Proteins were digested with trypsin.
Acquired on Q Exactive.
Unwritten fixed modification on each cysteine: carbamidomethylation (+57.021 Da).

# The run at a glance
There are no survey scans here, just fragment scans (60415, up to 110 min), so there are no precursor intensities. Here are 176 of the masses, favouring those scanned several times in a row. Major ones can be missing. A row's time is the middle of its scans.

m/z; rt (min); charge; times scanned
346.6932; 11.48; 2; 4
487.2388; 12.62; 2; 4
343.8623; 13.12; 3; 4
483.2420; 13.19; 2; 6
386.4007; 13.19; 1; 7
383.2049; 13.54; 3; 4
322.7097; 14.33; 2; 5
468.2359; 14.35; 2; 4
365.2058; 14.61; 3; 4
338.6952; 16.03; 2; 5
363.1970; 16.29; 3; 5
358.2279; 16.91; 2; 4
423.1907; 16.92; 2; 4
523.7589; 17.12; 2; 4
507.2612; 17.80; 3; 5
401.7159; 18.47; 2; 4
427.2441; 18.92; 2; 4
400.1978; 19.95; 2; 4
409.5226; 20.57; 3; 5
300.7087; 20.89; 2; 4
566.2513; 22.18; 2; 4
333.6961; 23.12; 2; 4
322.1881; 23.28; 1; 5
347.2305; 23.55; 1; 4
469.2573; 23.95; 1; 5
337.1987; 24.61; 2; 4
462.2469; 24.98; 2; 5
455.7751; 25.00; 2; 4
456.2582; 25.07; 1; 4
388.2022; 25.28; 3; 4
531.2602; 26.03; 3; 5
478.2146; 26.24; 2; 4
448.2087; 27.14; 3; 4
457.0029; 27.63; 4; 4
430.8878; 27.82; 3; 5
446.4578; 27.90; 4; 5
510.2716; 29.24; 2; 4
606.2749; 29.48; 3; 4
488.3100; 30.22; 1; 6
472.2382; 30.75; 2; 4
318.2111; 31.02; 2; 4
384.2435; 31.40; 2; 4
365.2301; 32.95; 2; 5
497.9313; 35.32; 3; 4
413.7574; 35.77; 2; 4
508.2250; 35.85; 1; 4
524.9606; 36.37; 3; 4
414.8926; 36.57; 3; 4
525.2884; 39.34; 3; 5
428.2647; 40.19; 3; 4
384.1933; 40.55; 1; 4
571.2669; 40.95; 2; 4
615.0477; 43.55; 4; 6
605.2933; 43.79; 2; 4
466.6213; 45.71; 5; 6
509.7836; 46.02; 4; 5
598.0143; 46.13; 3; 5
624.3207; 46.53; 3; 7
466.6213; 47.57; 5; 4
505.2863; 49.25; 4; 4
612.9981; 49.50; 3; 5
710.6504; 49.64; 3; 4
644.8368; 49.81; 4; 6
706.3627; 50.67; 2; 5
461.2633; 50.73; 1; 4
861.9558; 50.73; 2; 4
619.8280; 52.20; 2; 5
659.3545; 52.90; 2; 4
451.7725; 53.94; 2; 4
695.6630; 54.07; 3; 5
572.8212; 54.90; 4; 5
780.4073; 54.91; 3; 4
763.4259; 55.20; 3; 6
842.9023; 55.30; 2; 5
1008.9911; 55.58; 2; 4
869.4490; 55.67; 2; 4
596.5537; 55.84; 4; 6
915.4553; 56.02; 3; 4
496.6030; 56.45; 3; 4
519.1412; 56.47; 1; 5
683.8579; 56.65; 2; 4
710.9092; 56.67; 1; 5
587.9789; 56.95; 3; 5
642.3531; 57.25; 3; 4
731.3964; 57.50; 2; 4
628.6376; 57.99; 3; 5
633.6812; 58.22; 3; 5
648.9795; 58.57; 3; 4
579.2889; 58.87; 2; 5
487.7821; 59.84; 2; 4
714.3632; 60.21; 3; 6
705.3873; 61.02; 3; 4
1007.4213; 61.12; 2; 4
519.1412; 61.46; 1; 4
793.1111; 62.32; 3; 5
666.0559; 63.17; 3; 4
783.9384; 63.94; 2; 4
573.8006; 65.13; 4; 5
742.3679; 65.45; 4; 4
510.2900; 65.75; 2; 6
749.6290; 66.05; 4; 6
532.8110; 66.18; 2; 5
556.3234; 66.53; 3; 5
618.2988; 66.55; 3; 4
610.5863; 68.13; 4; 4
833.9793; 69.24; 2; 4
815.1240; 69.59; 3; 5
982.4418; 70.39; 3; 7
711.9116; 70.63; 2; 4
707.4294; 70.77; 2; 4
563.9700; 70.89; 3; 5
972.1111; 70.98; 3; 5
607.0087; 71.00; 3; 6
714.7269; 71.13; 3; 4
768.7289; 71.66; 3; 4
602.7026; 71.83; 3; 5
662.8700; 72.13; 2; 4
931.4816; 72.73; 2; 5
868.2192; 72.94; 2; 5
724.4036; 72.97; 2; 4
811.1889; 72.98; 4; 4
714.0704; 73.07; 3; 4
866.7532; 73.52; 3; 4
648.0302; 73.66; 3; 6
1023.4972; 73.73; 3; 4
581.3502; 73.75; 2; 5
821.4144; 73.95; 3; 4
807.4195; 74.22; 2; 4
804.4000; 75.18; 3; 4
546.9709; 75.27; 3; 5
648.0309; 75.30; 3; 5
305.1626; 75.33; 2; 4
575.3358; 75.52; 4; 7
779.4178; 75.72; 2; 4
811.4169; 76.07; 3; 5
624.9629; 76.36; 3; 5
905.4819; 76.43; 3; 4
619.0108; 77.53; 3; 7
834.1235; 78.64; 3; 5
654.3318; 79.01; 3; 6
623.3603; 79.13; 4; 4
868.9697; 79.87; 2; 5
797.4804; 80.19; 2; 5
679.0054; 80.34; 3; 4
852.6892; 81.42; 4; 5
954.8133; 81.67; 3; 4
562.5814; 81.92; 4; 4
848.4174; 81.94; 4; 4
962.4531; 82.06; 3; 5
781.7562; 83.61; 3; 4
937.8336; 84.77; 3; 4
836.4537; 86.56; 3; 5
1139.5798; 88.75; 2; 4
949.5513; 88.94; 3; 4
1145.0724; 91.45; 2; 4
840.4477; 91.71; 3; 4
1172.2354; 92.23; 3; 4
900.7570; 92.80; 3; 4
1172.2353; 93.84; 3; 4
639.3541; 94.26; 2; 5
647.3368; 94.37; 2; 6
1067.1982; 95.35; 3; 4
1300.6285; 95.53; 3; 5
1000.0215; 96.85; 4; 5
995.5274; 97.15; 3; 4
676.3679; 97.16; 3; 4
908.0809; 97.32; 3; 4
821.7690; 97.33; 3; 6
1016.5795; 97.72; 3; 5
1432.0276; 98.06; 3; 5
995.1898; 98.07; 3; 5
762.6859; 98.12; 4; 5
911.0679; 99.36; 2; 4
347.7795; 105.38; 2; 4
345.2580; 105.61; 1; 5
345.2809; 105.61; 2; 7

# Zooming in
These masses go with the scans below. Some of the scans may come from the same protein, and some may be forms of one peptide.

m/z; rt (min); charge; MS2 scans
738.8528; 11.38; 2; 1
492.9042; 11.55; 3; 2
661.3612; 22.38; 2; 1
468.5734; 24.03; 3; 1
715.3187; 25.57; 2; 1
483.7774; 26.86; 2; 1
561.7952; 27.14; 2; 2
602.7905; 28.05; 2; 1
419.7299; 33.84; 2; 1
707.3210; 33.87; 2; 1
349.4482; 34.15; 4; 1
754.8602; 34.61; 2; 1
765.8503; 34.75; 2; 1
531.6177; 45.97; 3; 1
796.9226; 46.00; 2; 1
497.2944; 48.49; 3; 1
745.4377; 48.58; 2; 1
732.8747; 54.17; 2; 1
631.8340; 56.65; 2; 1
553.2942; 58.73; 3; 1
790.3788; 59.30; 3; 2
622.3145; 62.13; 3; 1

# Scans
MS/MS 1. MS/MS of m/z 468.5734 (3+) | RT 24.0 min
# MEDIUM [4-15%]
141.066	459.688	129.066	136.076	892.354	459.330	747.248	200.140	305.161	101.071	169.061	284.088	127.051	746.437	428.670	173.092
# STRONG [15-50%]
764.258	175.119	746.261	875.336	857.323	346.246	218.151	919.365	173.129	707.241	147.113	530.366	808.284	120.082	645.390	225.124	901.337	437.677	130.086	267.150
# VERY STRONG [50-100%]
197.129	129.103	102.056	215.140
Candidate peptides:
1. ELEGDNTDAIKAK (0.99)
Fragment ions: 147.113 [y1], 218.151 [y2], 346.246 [y3], 459.330 [y4], 530.366 [y5], 645.390 [y6], 746.437 [y7], 129.103 [y1-H2O], 130.086 [y1-NH3], 200.140 [y2-H2O], 225.124 [b2-H2O], 857.323 [b8-NH3], 102.056 [a1], 215.140 [a2]

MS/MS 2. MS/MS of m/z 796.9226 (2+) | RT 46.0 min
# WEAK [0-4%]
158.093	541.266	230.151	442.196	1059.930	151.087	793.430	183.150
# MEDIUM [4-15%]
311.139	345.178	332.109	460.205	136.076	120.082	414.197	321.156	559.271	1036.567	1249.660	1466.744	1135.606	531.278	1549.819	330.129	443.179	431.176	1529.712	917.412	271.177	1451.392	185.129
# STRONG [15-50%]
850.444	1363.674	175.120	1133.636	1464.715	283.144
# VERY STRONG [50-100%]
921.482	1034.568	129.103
Candidate peptides:
1. KTDDVIAGSSLSMIR (0.99)
Fragment ions: 175.120 [y1], 793.430 [y7], 850.444 [y8], 921.482 [y9], 1034.568 [y10], 1133.636 [y11], 1363.674 [y13], 1464.715 [y14], 230.151 [b2], 345.178 [b3], 460.205 [b4], 559.271 [b5], 158.093 [y1-NH3], 271.177 [y2-NH3], 442.196 [b4-H2O], 443.179 [b4-NH3], 541.266 [b5-H2O], 531.278 [a5], 185.129 [internal-IA], 330.129 [internal-DDV], 332.109 [internal-TDD], 431.176 [internal-TDDV]

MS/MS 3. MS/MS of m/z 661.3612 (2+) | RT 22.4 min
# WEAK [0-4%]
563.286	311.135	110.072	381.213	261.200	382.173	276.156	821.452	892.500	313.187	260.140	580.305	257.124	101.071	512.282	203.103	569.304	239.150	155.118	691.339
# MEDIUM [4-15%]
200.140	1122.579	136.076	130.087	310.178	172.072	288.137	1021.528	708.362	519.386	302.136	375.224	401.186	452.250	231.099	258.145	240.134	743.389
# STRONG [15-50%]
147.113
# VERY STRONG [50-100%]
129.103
Candidate peptides:
1. AKTEALQQAAYK (0.99)
Fragment ions: 147.113 [y1], 310.178 [y2], 381.213 [y3], 452.250 [y4], 580.305 [y5], 708.362 [y6], 821.452 [y7], 892.500 [y8], 1021.528 [y9], 1122.579 [y10], 200.140 [b2], 129.103 [y1-H2O], 130.087 [y1-NH3], 563.286 [y5-NH3], 691.339 [y6-NH3], 302.136 [internal-TEA], 313.187 [internal-ALQ], 101.071 [imm Q], 136.076 [imm Y]

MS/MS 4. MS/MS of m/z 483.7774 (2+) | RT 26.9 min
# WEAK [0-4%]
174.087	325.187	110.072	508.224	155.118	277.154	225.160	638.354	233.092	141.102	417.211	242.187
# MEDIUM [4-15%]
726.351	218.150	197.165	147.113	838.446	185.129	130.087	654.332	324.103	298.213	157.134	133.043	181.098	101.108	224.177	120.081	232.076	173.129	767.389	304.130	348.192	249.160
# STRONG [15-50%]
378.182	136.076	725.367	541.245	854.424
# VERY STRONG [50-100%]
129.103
Candidate peptides:
1. KLALYCAK (0.99)
Fragment ions: 147.113 [y1], 218.150 [y2], 378.182 [y3], 541.245 [y4], 654.332 [y5], 725.367 [y6], 838.446 [y7], 242.187 [b2], 129.103 [y1-H2O], 130.087 [y1-NH3], 224.177 [b2-H2O], 225.160 [b2-NH3], 101.108 [a1], 157.134 [internal-LA-CO], 185.129 [internal-LA], 232.076 [internal-CA], 249.160 [internal-LY-CO], 277.154 [internal-LY], 298.213 [internal-LAL], 324.103 [internal-YC], 348.192 [internal-ALY], 508.224 [internal-ALYC], 133.043 [imm C(cam)], 136.076 [imm Y]

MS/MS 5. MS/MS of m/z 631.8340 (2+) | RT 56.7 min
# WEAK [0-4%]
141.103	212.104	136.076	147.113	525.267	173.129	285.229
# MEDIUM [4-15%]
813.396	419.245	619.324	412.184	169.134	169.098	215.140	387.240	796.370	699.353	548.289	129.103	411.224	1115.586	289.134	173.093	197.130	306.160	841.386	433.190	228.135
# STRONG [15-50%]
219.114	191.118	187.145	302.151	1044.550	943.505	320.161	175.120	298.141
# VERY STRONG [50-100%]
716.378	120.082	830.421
Candidate peptides:
1. FATINPAEIMR (0.99)
Fragment ions: 175.120 [y1], 306.160 [y2], 419.245 [y3], 548.289 [y4], 619.324 [y5], 716.378 [y6], 830.421 [y7], 943.505 [y8], 1044.550 [y9], 1115.586 [y10], 219.114 [b2], 320.161 [b3], 289.134 [y2-NH3], 699.353 [y6-NH3], 813.396 [y7-NH3], 302.151 [b3-H2O], 191.118 [a2], 141.103 [internal-PA-CO], 169.098 [internal-PA], 173.093 [internal-AT], 187.145 [internal-TI-CO], 197.130 [internal-TI-H2O], 212.104 [internal-NP], 215.140 [internal-TI], 228.135 [internal-IN], 298.141 [internal-PAE], 411.224 [internal-PAEI], 412.184 [internal-NPAE], 120.082 [imm F]

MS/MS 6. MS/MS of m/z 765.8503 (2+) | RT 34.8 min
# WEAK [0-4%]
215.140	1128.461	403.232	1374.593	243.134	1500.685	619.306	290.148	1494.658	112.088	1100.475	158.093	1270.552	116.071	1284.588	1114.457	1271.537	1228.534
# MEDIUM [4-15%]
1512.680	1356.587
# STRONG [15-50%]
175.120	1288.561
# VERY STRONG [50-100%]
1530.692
Candidate peptides:
1. IESSSGLSESEIDR and a sodium ion in place of a proton (+21.982 Da), position not fixed by the fragments (0.40)
Fragment ions: 175.120 [y1], 290.148 [y2], 403.232 [y3], 619.306 [y5], 1288.561 [y12], 243.134 [b2], 1128.461 [b11], 1356.587 [b13], 158.093 [y1-NH3], 1270.552 [y12-H2O], 1271.537 [y12-NH3], 215.140 [a2], 1100.475 [a11], 1530.692 [precursor], 112.088 [imm R-NH3]

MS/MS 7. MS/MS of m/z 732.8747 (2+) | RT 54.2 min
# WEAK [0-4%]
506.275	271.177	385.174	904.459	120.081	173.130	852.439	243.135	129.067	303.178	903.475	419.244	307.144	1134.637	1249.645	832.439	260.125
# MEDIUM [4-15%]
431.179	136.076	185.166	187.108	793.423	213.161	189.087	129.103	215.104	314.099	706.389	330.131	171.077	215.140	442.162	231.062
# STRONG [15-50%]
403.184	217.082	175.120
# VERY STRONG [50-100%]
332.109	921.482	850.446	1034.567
Relative to scan 2, this peptide measures about 128.10 Da lighter. Shared peaks include that scan's y1, y7, y8, y9 and y10. Shifted by that mass: that scan's b3 to 217.082 (b2 here), b4 to 332.109 (b3 here), b5 to 431.179 (b4 here).
Candidate peptides:
1. TDDVIAGSSLSMIR (0.99)
Fragment ions: 175.120 [y1], 419.244 [y3], 506.275 [y4], 706.389 [y6], 793.423 [y7], 850.446 [y8], 921.482 [y9], 1034.567 [y10], 217.082 [b2], 332.109 [b3], 431.179 [b4], 271.177 [y2-NH3], 832.439 [y8-H2O], 903.475 [y9-H2O], 904.459 [y9-NH3], 314.099 [b3-H2O], 189.087 [a2], 403.184 [a4], 129.067 [internal-AG], 185.166 [internal-VI-CO], 187.108 [internal-DV-CO], 213.161 [internal-VI], 215.104 [internal-DV], 231.062 [internal-DD], 330.131 [internal-DDV]

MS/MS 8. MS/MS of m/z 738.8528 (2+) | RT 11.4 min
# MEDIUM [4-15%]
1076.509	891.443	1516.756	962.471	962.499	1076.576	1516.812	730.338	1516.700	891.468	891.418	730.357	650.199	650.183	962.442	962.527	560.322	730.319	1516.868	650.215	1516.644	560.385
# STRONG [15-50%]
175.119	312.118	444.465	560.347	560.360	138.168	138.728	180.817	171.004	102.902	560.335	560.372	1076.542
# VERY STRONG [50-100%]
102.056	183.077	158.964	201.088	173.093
Candidate peptides:
1. EAEANAESDKKER (0.99)
Fragment ions: 175.119 [y1], 560.347 [y4], 891.443 [y7], 962.499 [y8], 1076.542 [y9], 201.088 [b2], 183.077 [b2-H2O], 312.118 [b3-H2O], 102.056 [a1], 173.093 [a2], 730.338 [precursor-NH3(2+)]

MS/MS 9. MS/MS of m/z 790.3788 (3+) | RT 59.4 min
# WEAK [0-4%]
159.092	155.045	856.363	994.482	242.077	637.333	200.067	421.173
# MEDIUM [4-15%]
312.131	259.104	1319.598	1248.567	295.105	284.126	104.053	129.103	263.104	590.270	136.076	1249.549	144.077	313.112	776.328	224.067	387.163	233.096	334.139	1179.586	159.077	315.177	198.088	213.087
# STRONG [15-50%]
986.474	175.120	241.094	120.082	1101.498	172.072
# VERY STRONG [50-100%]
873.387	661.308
Candidate peptides:
1. MENSCVLLQDGKIEDVFSER (0.60)
Fragment ions: 175.120 [y1], 637.333 [y5], 994.482 [y8], 1179.586 [y10], 233.096 [a2], 104.053 [imm M], 120.082 [imm F]
Likely co-fragmented peptide: NGSAFDIPDAWNDR [z=2] - 172.072 [b2], 259.104 [b3], 590.270 [y4], 661.308 [y5], 776.328 [y6], 873.387 [y7], 986.474 [y8], 1101.498 [y9], 1248.567 [y10], 1319.598 [y11]

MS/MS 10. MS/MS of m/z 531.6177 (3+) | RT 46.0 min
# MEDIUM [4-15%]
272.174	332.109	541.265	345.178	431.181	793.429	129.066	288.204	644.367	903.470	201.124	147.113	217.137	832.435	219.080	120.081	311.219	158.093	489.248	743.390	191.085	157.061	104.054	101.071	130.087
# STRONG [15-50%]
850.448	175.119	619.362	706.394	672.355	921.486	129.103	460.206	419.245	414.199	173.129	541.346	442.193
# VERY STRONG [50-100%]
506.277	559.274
Same neutral mass as scan 2, at another charge and at about the same time. Shared peaks include that scan's b3, b4, b5, y1, y7, y8 and y9.
Candidate peptides:
1. KTDDVIAGSSLSMIR (0.99)
Fragment ions: 175.119 [y1], 288.204 [y2], 419.245 [y3], 506.277 [y4], 619.362 [y5], 706.394 [y6], 793.429 [y7], 850.448 [y8], 921.486 [y9], 345.178 [b3], 460.206 [b4], 559.274 [b5], 672.355 [b6], 743.390 [b7], 158.093 [y1-NH3], 489.248 [y4-NH3], 832.435 [y8-H2O], 903.470 [y9-H2O], 442.193 [b4-H2O], 541.265 [b5-H2O], 644.367 [a6], 101.071 [internal-AG-CO], 129.066 [internal-AG], 173.129 [internal-SL-CO], 191.085 [internal-SM-CO], 201.124 [internal-SL], 219.080 [internal-SM], 332.109 [internal-TDD], 431.181 [internal-TDDV], 104.054 [imm M]

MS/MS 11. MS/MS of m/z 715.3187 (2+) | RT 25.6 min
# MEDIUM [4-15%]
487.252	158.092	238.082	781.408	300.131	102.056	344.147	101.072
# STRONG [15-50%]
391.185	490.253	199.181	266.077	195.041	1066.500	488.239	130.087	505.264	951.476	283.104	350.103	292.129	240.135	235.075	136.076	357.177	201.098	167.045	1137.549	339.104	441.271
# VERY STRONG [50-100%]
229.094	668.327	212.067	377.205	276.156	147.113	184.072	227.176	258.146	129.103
Candidate peptides:
1. NNADSM(ox)IYQTEK (0.99)
Fragment ions: 147.113 [y1], 276.156 [y2], 377.205 [y3], 505.264 [y4], 668.327 [y5], 781.408 [y6], 229.094 [b2], 300.131 [b3], 129.103 [y1-H2O], 130.087 [y1-NH3], 258.146 [y2-H2O], 487.252 [y4-H2O], 488.239 [y4-NH3], 951.476 [y8-CH4SO], 1137.549 [y10-CH4SO], 212.067 [b2-NH3], 283.104 [b3-NH3], 201.098 [a2], 235.075 [internal-SM(ox)], 292.129 [internal-YQ], 350.103 [internal-DSM(ox)], 101.072 [imm Q], 102.056 [imm E], 136.076 [imm Y]

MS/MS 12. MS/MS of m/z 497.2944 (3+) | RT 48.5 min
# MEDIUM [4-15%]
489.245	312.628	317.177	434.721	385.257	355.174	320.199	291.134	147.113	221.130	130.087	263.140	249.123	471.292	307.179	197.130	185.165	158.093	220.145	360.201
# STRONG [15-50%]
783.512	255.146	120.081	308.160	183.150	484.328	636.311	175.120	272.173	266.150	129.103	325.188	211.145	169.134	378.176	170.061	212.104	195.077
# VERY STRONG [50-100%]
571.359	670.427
Candidate peptides:
1. KLTSFGLPVETAVK (0.60)
Fragment ions: 147.113 [y1], 129.103 [y1-H2O], 130.087 [y1-NH3], 120.081 [imm F]
Likely co-fragmented peptide: NPLVSVLPR [z=2] - 175.120 [y1], 212.104 [b2], 272.173 [y2], 325.188 [b3], 385.257 [y3], 571.359 [y5], 670.427 [y6], 783.512 [y7]

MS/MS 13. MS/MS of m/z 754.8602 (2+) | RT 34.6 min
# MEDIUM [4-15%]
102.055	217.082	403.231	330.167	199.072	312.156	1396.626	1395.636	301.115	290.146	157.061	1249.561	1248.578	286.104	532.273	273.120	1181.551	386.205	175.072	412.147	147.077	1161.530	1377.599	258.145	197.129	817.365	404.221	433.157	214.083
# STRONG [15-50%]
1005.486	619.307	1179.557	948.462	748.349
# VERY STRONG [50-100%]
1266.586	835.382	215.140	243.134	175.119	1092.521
Candidate peptides:
1. IESSSGLSESEIDR (0.99)
Fragment ions: 175.119 [y1], 290.146 [y2], 403.231 [y3], 532.273 [y4], 619.307 [y5], 748.349 [y6], 835.382 [y7], 948.462 [y8], 1005.486 [y9], 1092.521 [y10], 1179.557 [y11], 1266.586 [y12], 1395.636 [y13], 243.134 [b2], 330.167 [b3], 273.120 [y2-NH3], 386.205 [y3-NH3], 817.365 [y7-H2O], 1248.578 [y12-H2O], 1249.561 [y12-NH3], 312.156 [b3-H2O], 215.140 [a2], 147.077 [internal-SS-CO], 157.061 [internal-SS-H2O], 175.072 [internal-SS], 199.072 [internal-ES-H2O], 217.082 [internal-ES], 258.145 [internal-SGL], 433.157 [internal-SESE], 102.055 [imm E]

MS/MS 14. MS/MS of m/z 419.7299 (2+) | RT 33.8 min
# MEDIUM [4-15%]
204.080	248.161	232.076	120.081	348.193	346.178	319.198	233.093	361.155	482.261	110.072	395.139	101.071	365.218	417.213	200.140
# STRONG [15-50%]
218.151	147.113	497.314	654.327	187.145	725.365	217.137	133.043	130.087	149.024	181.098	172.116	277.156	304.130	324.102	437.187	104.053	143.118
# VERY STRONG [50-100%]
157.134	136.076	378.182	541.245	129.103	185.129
Compared with scan 4, the neutral mass is about 128.10 Da lighter. Shared peaks include scan 4's y1, y2, y3, y4, y5 and y6.
Candidate peptides:
1. LALYCAK (0.99)
Fragment ions: 147.113 [y1], 218.151 [y2], 378.182 [y3], 541.245 [y4], 654.327 [y5], 725.365 [y6], 185.129 [b2], 129.103 [y1-H2O], 130.087 [y1-NH3], 200.140 [y2-H2O], 361.155 [y3-NH3], 157.134 [a2], 204.080 [internal-CA-CO], 232.076 [internal-CA], 277.156 [internal-LY], 324.102 [internal-YC], 348.193 [internal-ALY], 395.139 [internal-YCA], 437.187 [internal-LYC], 133.043 [imm C(cam)], 136.076 [imm Y]

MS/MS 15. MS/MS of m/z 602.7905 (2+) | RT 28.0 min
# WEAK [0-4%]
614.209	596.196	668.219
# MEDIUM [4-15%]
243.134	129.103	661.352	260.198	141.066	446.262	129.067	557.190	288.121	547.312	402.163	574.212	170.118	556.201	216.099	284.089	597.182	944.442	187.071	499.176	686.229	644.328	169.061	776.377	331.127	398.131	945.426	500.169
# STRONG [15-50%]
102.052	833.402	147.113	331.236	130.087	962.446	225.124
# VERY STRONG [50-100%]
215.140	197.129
Relative to scan 1, this peptide measures about 199.13 Da lighter. Recurring here: that scan's y1. Moved by the same mass: that scan's y4 to 260.198 (y2 here), y5 to 331.236 (y3 here), y6 to 446.262 (y4 here), y7 to 547.312 (y5 here).
Candidate peptides:
1. ELEGDNTDAIK (0.99)
Fragment ions: 147.113 [y1], 260.198 [y2], 331.236 [y3], 446.262 [y4], 547.312 [y5], 661.352 [y6], 776.377 [y7], 833.402 [y8], 962.446 [y9], 243.134 [b2], 129.103 [y1-H2O], 130.087 [y1-NH3], 644.328 [y6-NH3], 944.442 [y9-H2O], 945.426 [y9-NH3], 225.124 [b2-H2O], 215.140 [a2], 169.061 [internal-EG-H2O], 187.071 [internal-EG], 216.099 [internal-NT], 288.121 [internal-TDA], 331.127 [internal-DNT], 402.163 [internal-NTDA]

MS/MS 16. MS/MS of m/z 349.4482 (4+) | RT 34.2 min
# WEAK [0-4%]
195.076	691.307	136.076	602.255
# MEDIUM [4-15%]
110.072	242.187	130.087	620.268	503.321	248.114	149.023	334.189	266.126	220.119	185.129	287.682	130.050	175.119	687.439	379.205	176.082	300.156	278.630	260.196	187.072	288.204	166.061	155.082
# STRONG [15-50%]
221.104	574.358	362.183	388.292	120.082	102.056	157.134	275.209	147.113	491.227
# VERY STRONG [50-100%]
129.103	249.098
Candidate peptides:
1. QHIEEAIADLKK (0.99)
Fragment ions: 147.113 [y1], 275.209 [y2], 388.292 [y3], 503.321 [y4], 574.358 [y5], 287.682 [y5(2+)], 687.439 [y6], 266.126 [b2], 379.205 [b3], 129.103 [y1-H2O], 130.087 [y1-NH3], 248.114 [b2-H2O], 249.098 [b2-NH3], 362.183 [b3-NH3], 491.227 [b4-NH3], 620.268 [b5-NH3], 691.307 [b6-NH3], 157.134 [internal-AI-CO], 185.129 [internal-AI], 187.072 [internal-AD], 242.187 [internal-LK], 300.156 [internal-IAD], 102.056 [imm E], 110.072 [imm H]

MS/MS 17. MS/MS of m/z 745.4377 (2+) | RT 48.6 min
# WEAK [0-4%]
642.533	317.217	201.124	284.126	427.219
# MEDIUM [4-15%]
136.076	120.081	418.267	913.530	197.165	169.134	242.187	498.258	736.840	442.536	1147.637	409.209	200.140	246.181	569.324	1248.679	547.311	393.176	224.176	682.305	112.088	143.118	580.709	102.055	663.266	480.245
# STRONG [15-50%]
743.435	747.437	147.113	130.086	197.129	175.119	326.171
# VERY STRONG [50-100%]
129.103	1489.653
Candidate peptides:
1. KLTSFGLPVETAVK (0.99)
Fragment ions: 147.113 [y1], 246.181 [y2], 317.217 [y3], 418.267 [y4], 547.311 [y5], 743.435 [y7], 913.530 [y9], 1147.637 [y11], 1248.679 [y12], 242.187 [b2], 747.437 [b7], 129.103 [y1-H2O], 130.086 [y1-NH3], 224.176 [b2-H2O], 326.171 [internal-PVE], 393.176 [internal-TSFG], 427.219 [internal-PVET], 498.258 [internal-PVETA], 102.055 [imm E], 120.081 [imm F]

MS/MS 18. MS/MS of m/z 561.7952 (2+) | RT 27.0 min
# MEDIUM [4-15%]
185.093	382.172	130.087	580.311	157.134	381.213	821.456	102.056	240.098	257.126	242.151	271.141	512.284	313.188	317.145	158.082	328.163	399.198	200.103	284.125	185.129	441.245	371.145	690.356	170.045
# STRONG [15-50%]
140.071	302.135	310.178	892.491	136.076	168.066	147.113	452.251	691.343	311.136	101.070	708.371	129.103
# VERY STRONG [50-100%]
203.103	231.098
Compared with scan 3, this peptide measures about 199.13 Da lighter. Recurring here: scan 3's y1, y2, y3, y4, y5, y6, y7 and y8.
Candidate peptides:
1. TEALQQAAYK (0.99)
Fragment ions: 147.113 [y1], 310.178 [y2], 381.213 [y3], 452.251 [y4], 580.311 [y5], 708.371 [y6], 821.456 [y7], 892.491 [y8], 231.098 [b2], 302.135 [b3], 129.103 [y1-H2O], 130.087 [y1-NH3], 691.343 [y6-NH3], 284.125 [b3-H2O], 203.103 [a2], 157.134 [internal-AL-CO], 185.129 [internal-AL], 200.103 [internal-QA], 242.151 [internal-LQ], 257.126 [internal-QQ], 271.141 [internal-QAA], 313.188 [internal-ALQ], 328.163 [internal-QQA], 399.198 [internal-QQAA], 441.245 [internal-ALQQ], 101.070 [imm Q], 102.056 [imm E], 136.076 [imm Y]

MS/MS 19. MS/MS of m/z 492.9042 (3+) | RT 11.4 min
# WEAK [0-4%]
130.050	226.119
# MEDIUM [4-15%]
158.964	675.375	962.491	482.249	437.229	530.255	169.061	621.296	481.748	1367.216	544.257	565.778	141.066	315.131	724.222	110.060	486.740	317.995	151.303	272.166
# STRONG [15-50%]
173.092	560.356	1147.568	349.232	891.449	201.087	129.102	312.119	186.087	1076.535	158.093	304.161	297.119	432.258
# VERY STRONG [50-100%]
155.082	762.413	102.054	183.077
The same neutral mass as scan 8, in a different charge state and at about the same time. Recurring here: scan 8's b2, y4, y7, y8 and y9.
Candidate peptides:
1. EAEANAESDKKER (0.99)
Fragment ions: 304.161 [y2], 432.258 [y3], 560.356 [y4], 675.375 [y5], 762.413 [y6], 891.449 [y7], 962.491 [y8], 481.748 [y8(2+)], 1076.535 [y9], 1147.568 [y10], 201.087 [b2], 158.093 [y1-NH3], 272.166 [y4-NH3(2+)], 437.229 [y7-H2O(2+)], 530.255 [y9-NH3(2+)], 565.778 [y10-NH3(2+)], 183.077 [b2-H2O], 312.119 [b3-H2O], 102.054 [a1], 173.092 [a2], 186.087 [internal-AN], 297.119 [internal-EAN-H2O], 315.131 [internal-EAN]

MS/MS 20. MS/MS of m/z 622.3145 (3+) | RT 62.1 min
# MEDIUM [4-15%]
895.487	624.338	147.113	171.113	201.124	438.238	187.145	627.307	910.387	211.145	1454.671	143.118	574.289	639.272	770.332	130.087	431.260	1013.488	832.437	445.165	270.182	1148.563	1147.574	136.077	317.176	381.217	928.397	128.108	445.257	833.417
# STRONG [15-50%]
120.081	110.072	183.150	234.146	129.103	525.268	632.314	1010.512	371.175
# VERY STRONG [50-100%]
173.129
Candidate peptides:
1. SLPICFHN(deam)GTIVSGFSK (0.99)
Fragment ions: 147.113 [y1], 234.146 [y2], 381.217 [y3], 438.238 [y4], 525.268 [y5], 624.338 [y6], 895.487 [y9], 1010.512 [y10], 1147.574 [y11], 574.289 [y11(2+)], 1454.671 [y13], 201.124 [b2], 129.103 [y1-H2O], 130.087 [y1-NH3], 173.129 [a2], 270.182 [a3], 183.150 [internal-LP-CO], 211.145 [internal-LP], 371.175 [internal-PIC], 445.165 [internal-CFH], 770.332 [internal-PICFHN(deam)], 110.072 [imm H], 120.081 [imm F]

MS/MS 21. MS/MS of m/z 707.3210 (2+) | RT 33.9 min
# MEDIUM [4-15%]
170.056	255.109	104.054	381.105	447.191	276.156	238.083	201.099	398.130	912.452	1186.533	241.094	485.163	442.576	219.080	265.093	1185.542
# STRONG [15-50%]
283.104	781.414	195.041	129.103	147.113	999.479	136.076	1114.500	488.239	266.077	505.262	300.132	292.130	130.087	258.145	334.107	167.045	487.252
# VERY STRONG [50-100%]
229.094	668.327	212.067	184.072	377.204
Relative to scan 11, the neutral mass is about 16.00 Da lighter. Shared peaks include that scan's b2, b3, y1, y2, y3, y4, y5 and y6.
Candidate peptides:
1. NNADSMIYQTEK (0.99)
Fragment ions: 147.113 [y1], 276.156 [y2], 377.204 [y3], 505.262 [y4], 668.327 [y5], 781.414 [y6], 912.452 [y7], 999.479 [y8], 1185.542 [y10], 229.094 [b2], 300.132 [b3], 129.103 [y1-H2O], 130.087 [y1-NH3], 258.145 [y2-H2O], 487.252 [y4-H2O], 488.239 [y4-NH3], 212.067 [b2-NH3], 283.104 [b3-NH3], 398.130 [b4-NH3], 485.163 [b5-NH3], 201.099 [a2], 219.080 [internal-SM], 292.130 [internal-YQ], 334.107 [internal-DSM], 447.191 [internal-DSMI], 104.054 [imm M], 136.076 [imm Y]

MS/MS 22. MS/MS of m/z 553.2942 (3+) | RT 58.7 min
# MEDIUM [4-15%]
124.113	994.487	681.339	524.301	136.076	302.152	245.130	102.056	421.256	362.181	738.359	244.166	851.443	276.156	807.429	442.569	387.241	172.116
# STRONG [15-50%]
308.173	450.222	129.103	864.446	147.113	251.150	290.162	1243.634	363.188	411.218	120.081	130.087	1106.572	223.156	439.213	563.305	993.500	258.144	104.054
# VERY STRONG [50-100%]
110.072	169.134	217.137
Candidate peptides:
1. IMGLHLEGPFISSEK (0.99)
Fragment ions: 147.113 [y1], 276.156 [y2], 363.188 [y3], 450.222 [y4], 563.305 [y5], 807.429 [y7], 864.446 [y8], 993.500 [y9], 1106.572 [y10], 1243.634 [y11], 245.130 [b2], 302.152 [b3], 851.443 [b8], 129.103 [y1-H2O], 130.087 [y1-NH3], 258.144 [y2-H2O], 217.137 [a2], 223.156 [internal-LH-CO], 251.150 [internal-LH], 308.173 [internal-GLH], 421.256 [internal-GLHL], 439.213 [internal-MGLH], 102.056 [imm E], 104.054 [imm M], 110.072 [imm H], 120.081 [imm F]

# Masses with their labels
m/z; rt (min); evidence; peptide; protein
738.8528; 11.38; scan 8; EAEANAESDKKER; dnaK
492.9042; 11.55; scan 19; EAEANAESDKKER; dnaK
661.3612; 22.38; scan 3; AKTEALQQAAYK; dnaK
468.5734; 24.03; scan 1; ELEGDNTDAIKAK; dnaK
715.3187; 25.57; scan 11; NNADSM(ox)IYQTEK; dnaK
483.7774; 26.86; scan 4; KLALYCAK; nagA
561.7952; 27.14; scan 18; TEALQQAAYK; dnaK
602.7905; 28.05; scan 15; ELEGDNTDAIK; dnaK
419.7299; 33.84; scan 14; LALYCAK; nagA
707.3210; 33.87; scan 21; NNADSMIYQTEK; dnaK
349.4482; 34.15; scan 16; QHIEEAIADLKK; dnaK
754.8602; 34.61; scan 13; IESSSGLSESEIDR; dnaK
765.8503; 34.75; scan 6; IESSSGLSESEIDR and a sodium ion in place of a proton (+21.982 Da), position not fixed by the fragments (only a guess); dnaK, if the peptide is right
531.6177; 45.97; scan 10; KTDDVIAGSSLSMIR; nagA
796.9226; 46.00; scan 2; KTDDVIAGSSLSMIR; nagA
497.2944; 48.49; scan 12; KLTSFGLPVETAVK (uncertain); nagA, if the peptide is right
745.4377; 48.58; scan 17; KLTSFGLPVETAVK; nagA
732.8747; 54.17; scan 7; TDDVIAGSSLSMIR; nagA
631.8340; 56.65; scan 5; FATINPAEIMR; nagA
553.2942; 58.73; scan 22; IMGLHLEGPFISSEK; nagA
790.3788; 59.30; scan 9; MENSCVLLQDGKIEDVFSER (uncertain); nagA, if the peptide is right
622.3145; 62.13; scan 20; SLPICFHN(deam)GTIVSGFSK; nagA

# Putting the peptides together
- Scans 1, 3, 8, 11, 13, 15, 16, 18, 19 and 21: 8 peptides of Chaperone protein DnaK (dnaK, A0A0B7GVT9, Treponema phagedenis). These scans cover residues 495-508, 512-524, 531-542 and 557-591 of its 637 residues. Scan 6 may belong here too.
- Scans 2, 4, 5, 7, 10, 14, 17, 20 and 22: 8 peptides of N-acetylglucosamine-6-phosphate deacetylase (nagA, A0A0B7H168, Treponema phagedenis). These scans cover residues 2-18, 130-144, 186-193, 310-324 and 328-352 of its 390 residues. Scans 9 and 12 may belong here too.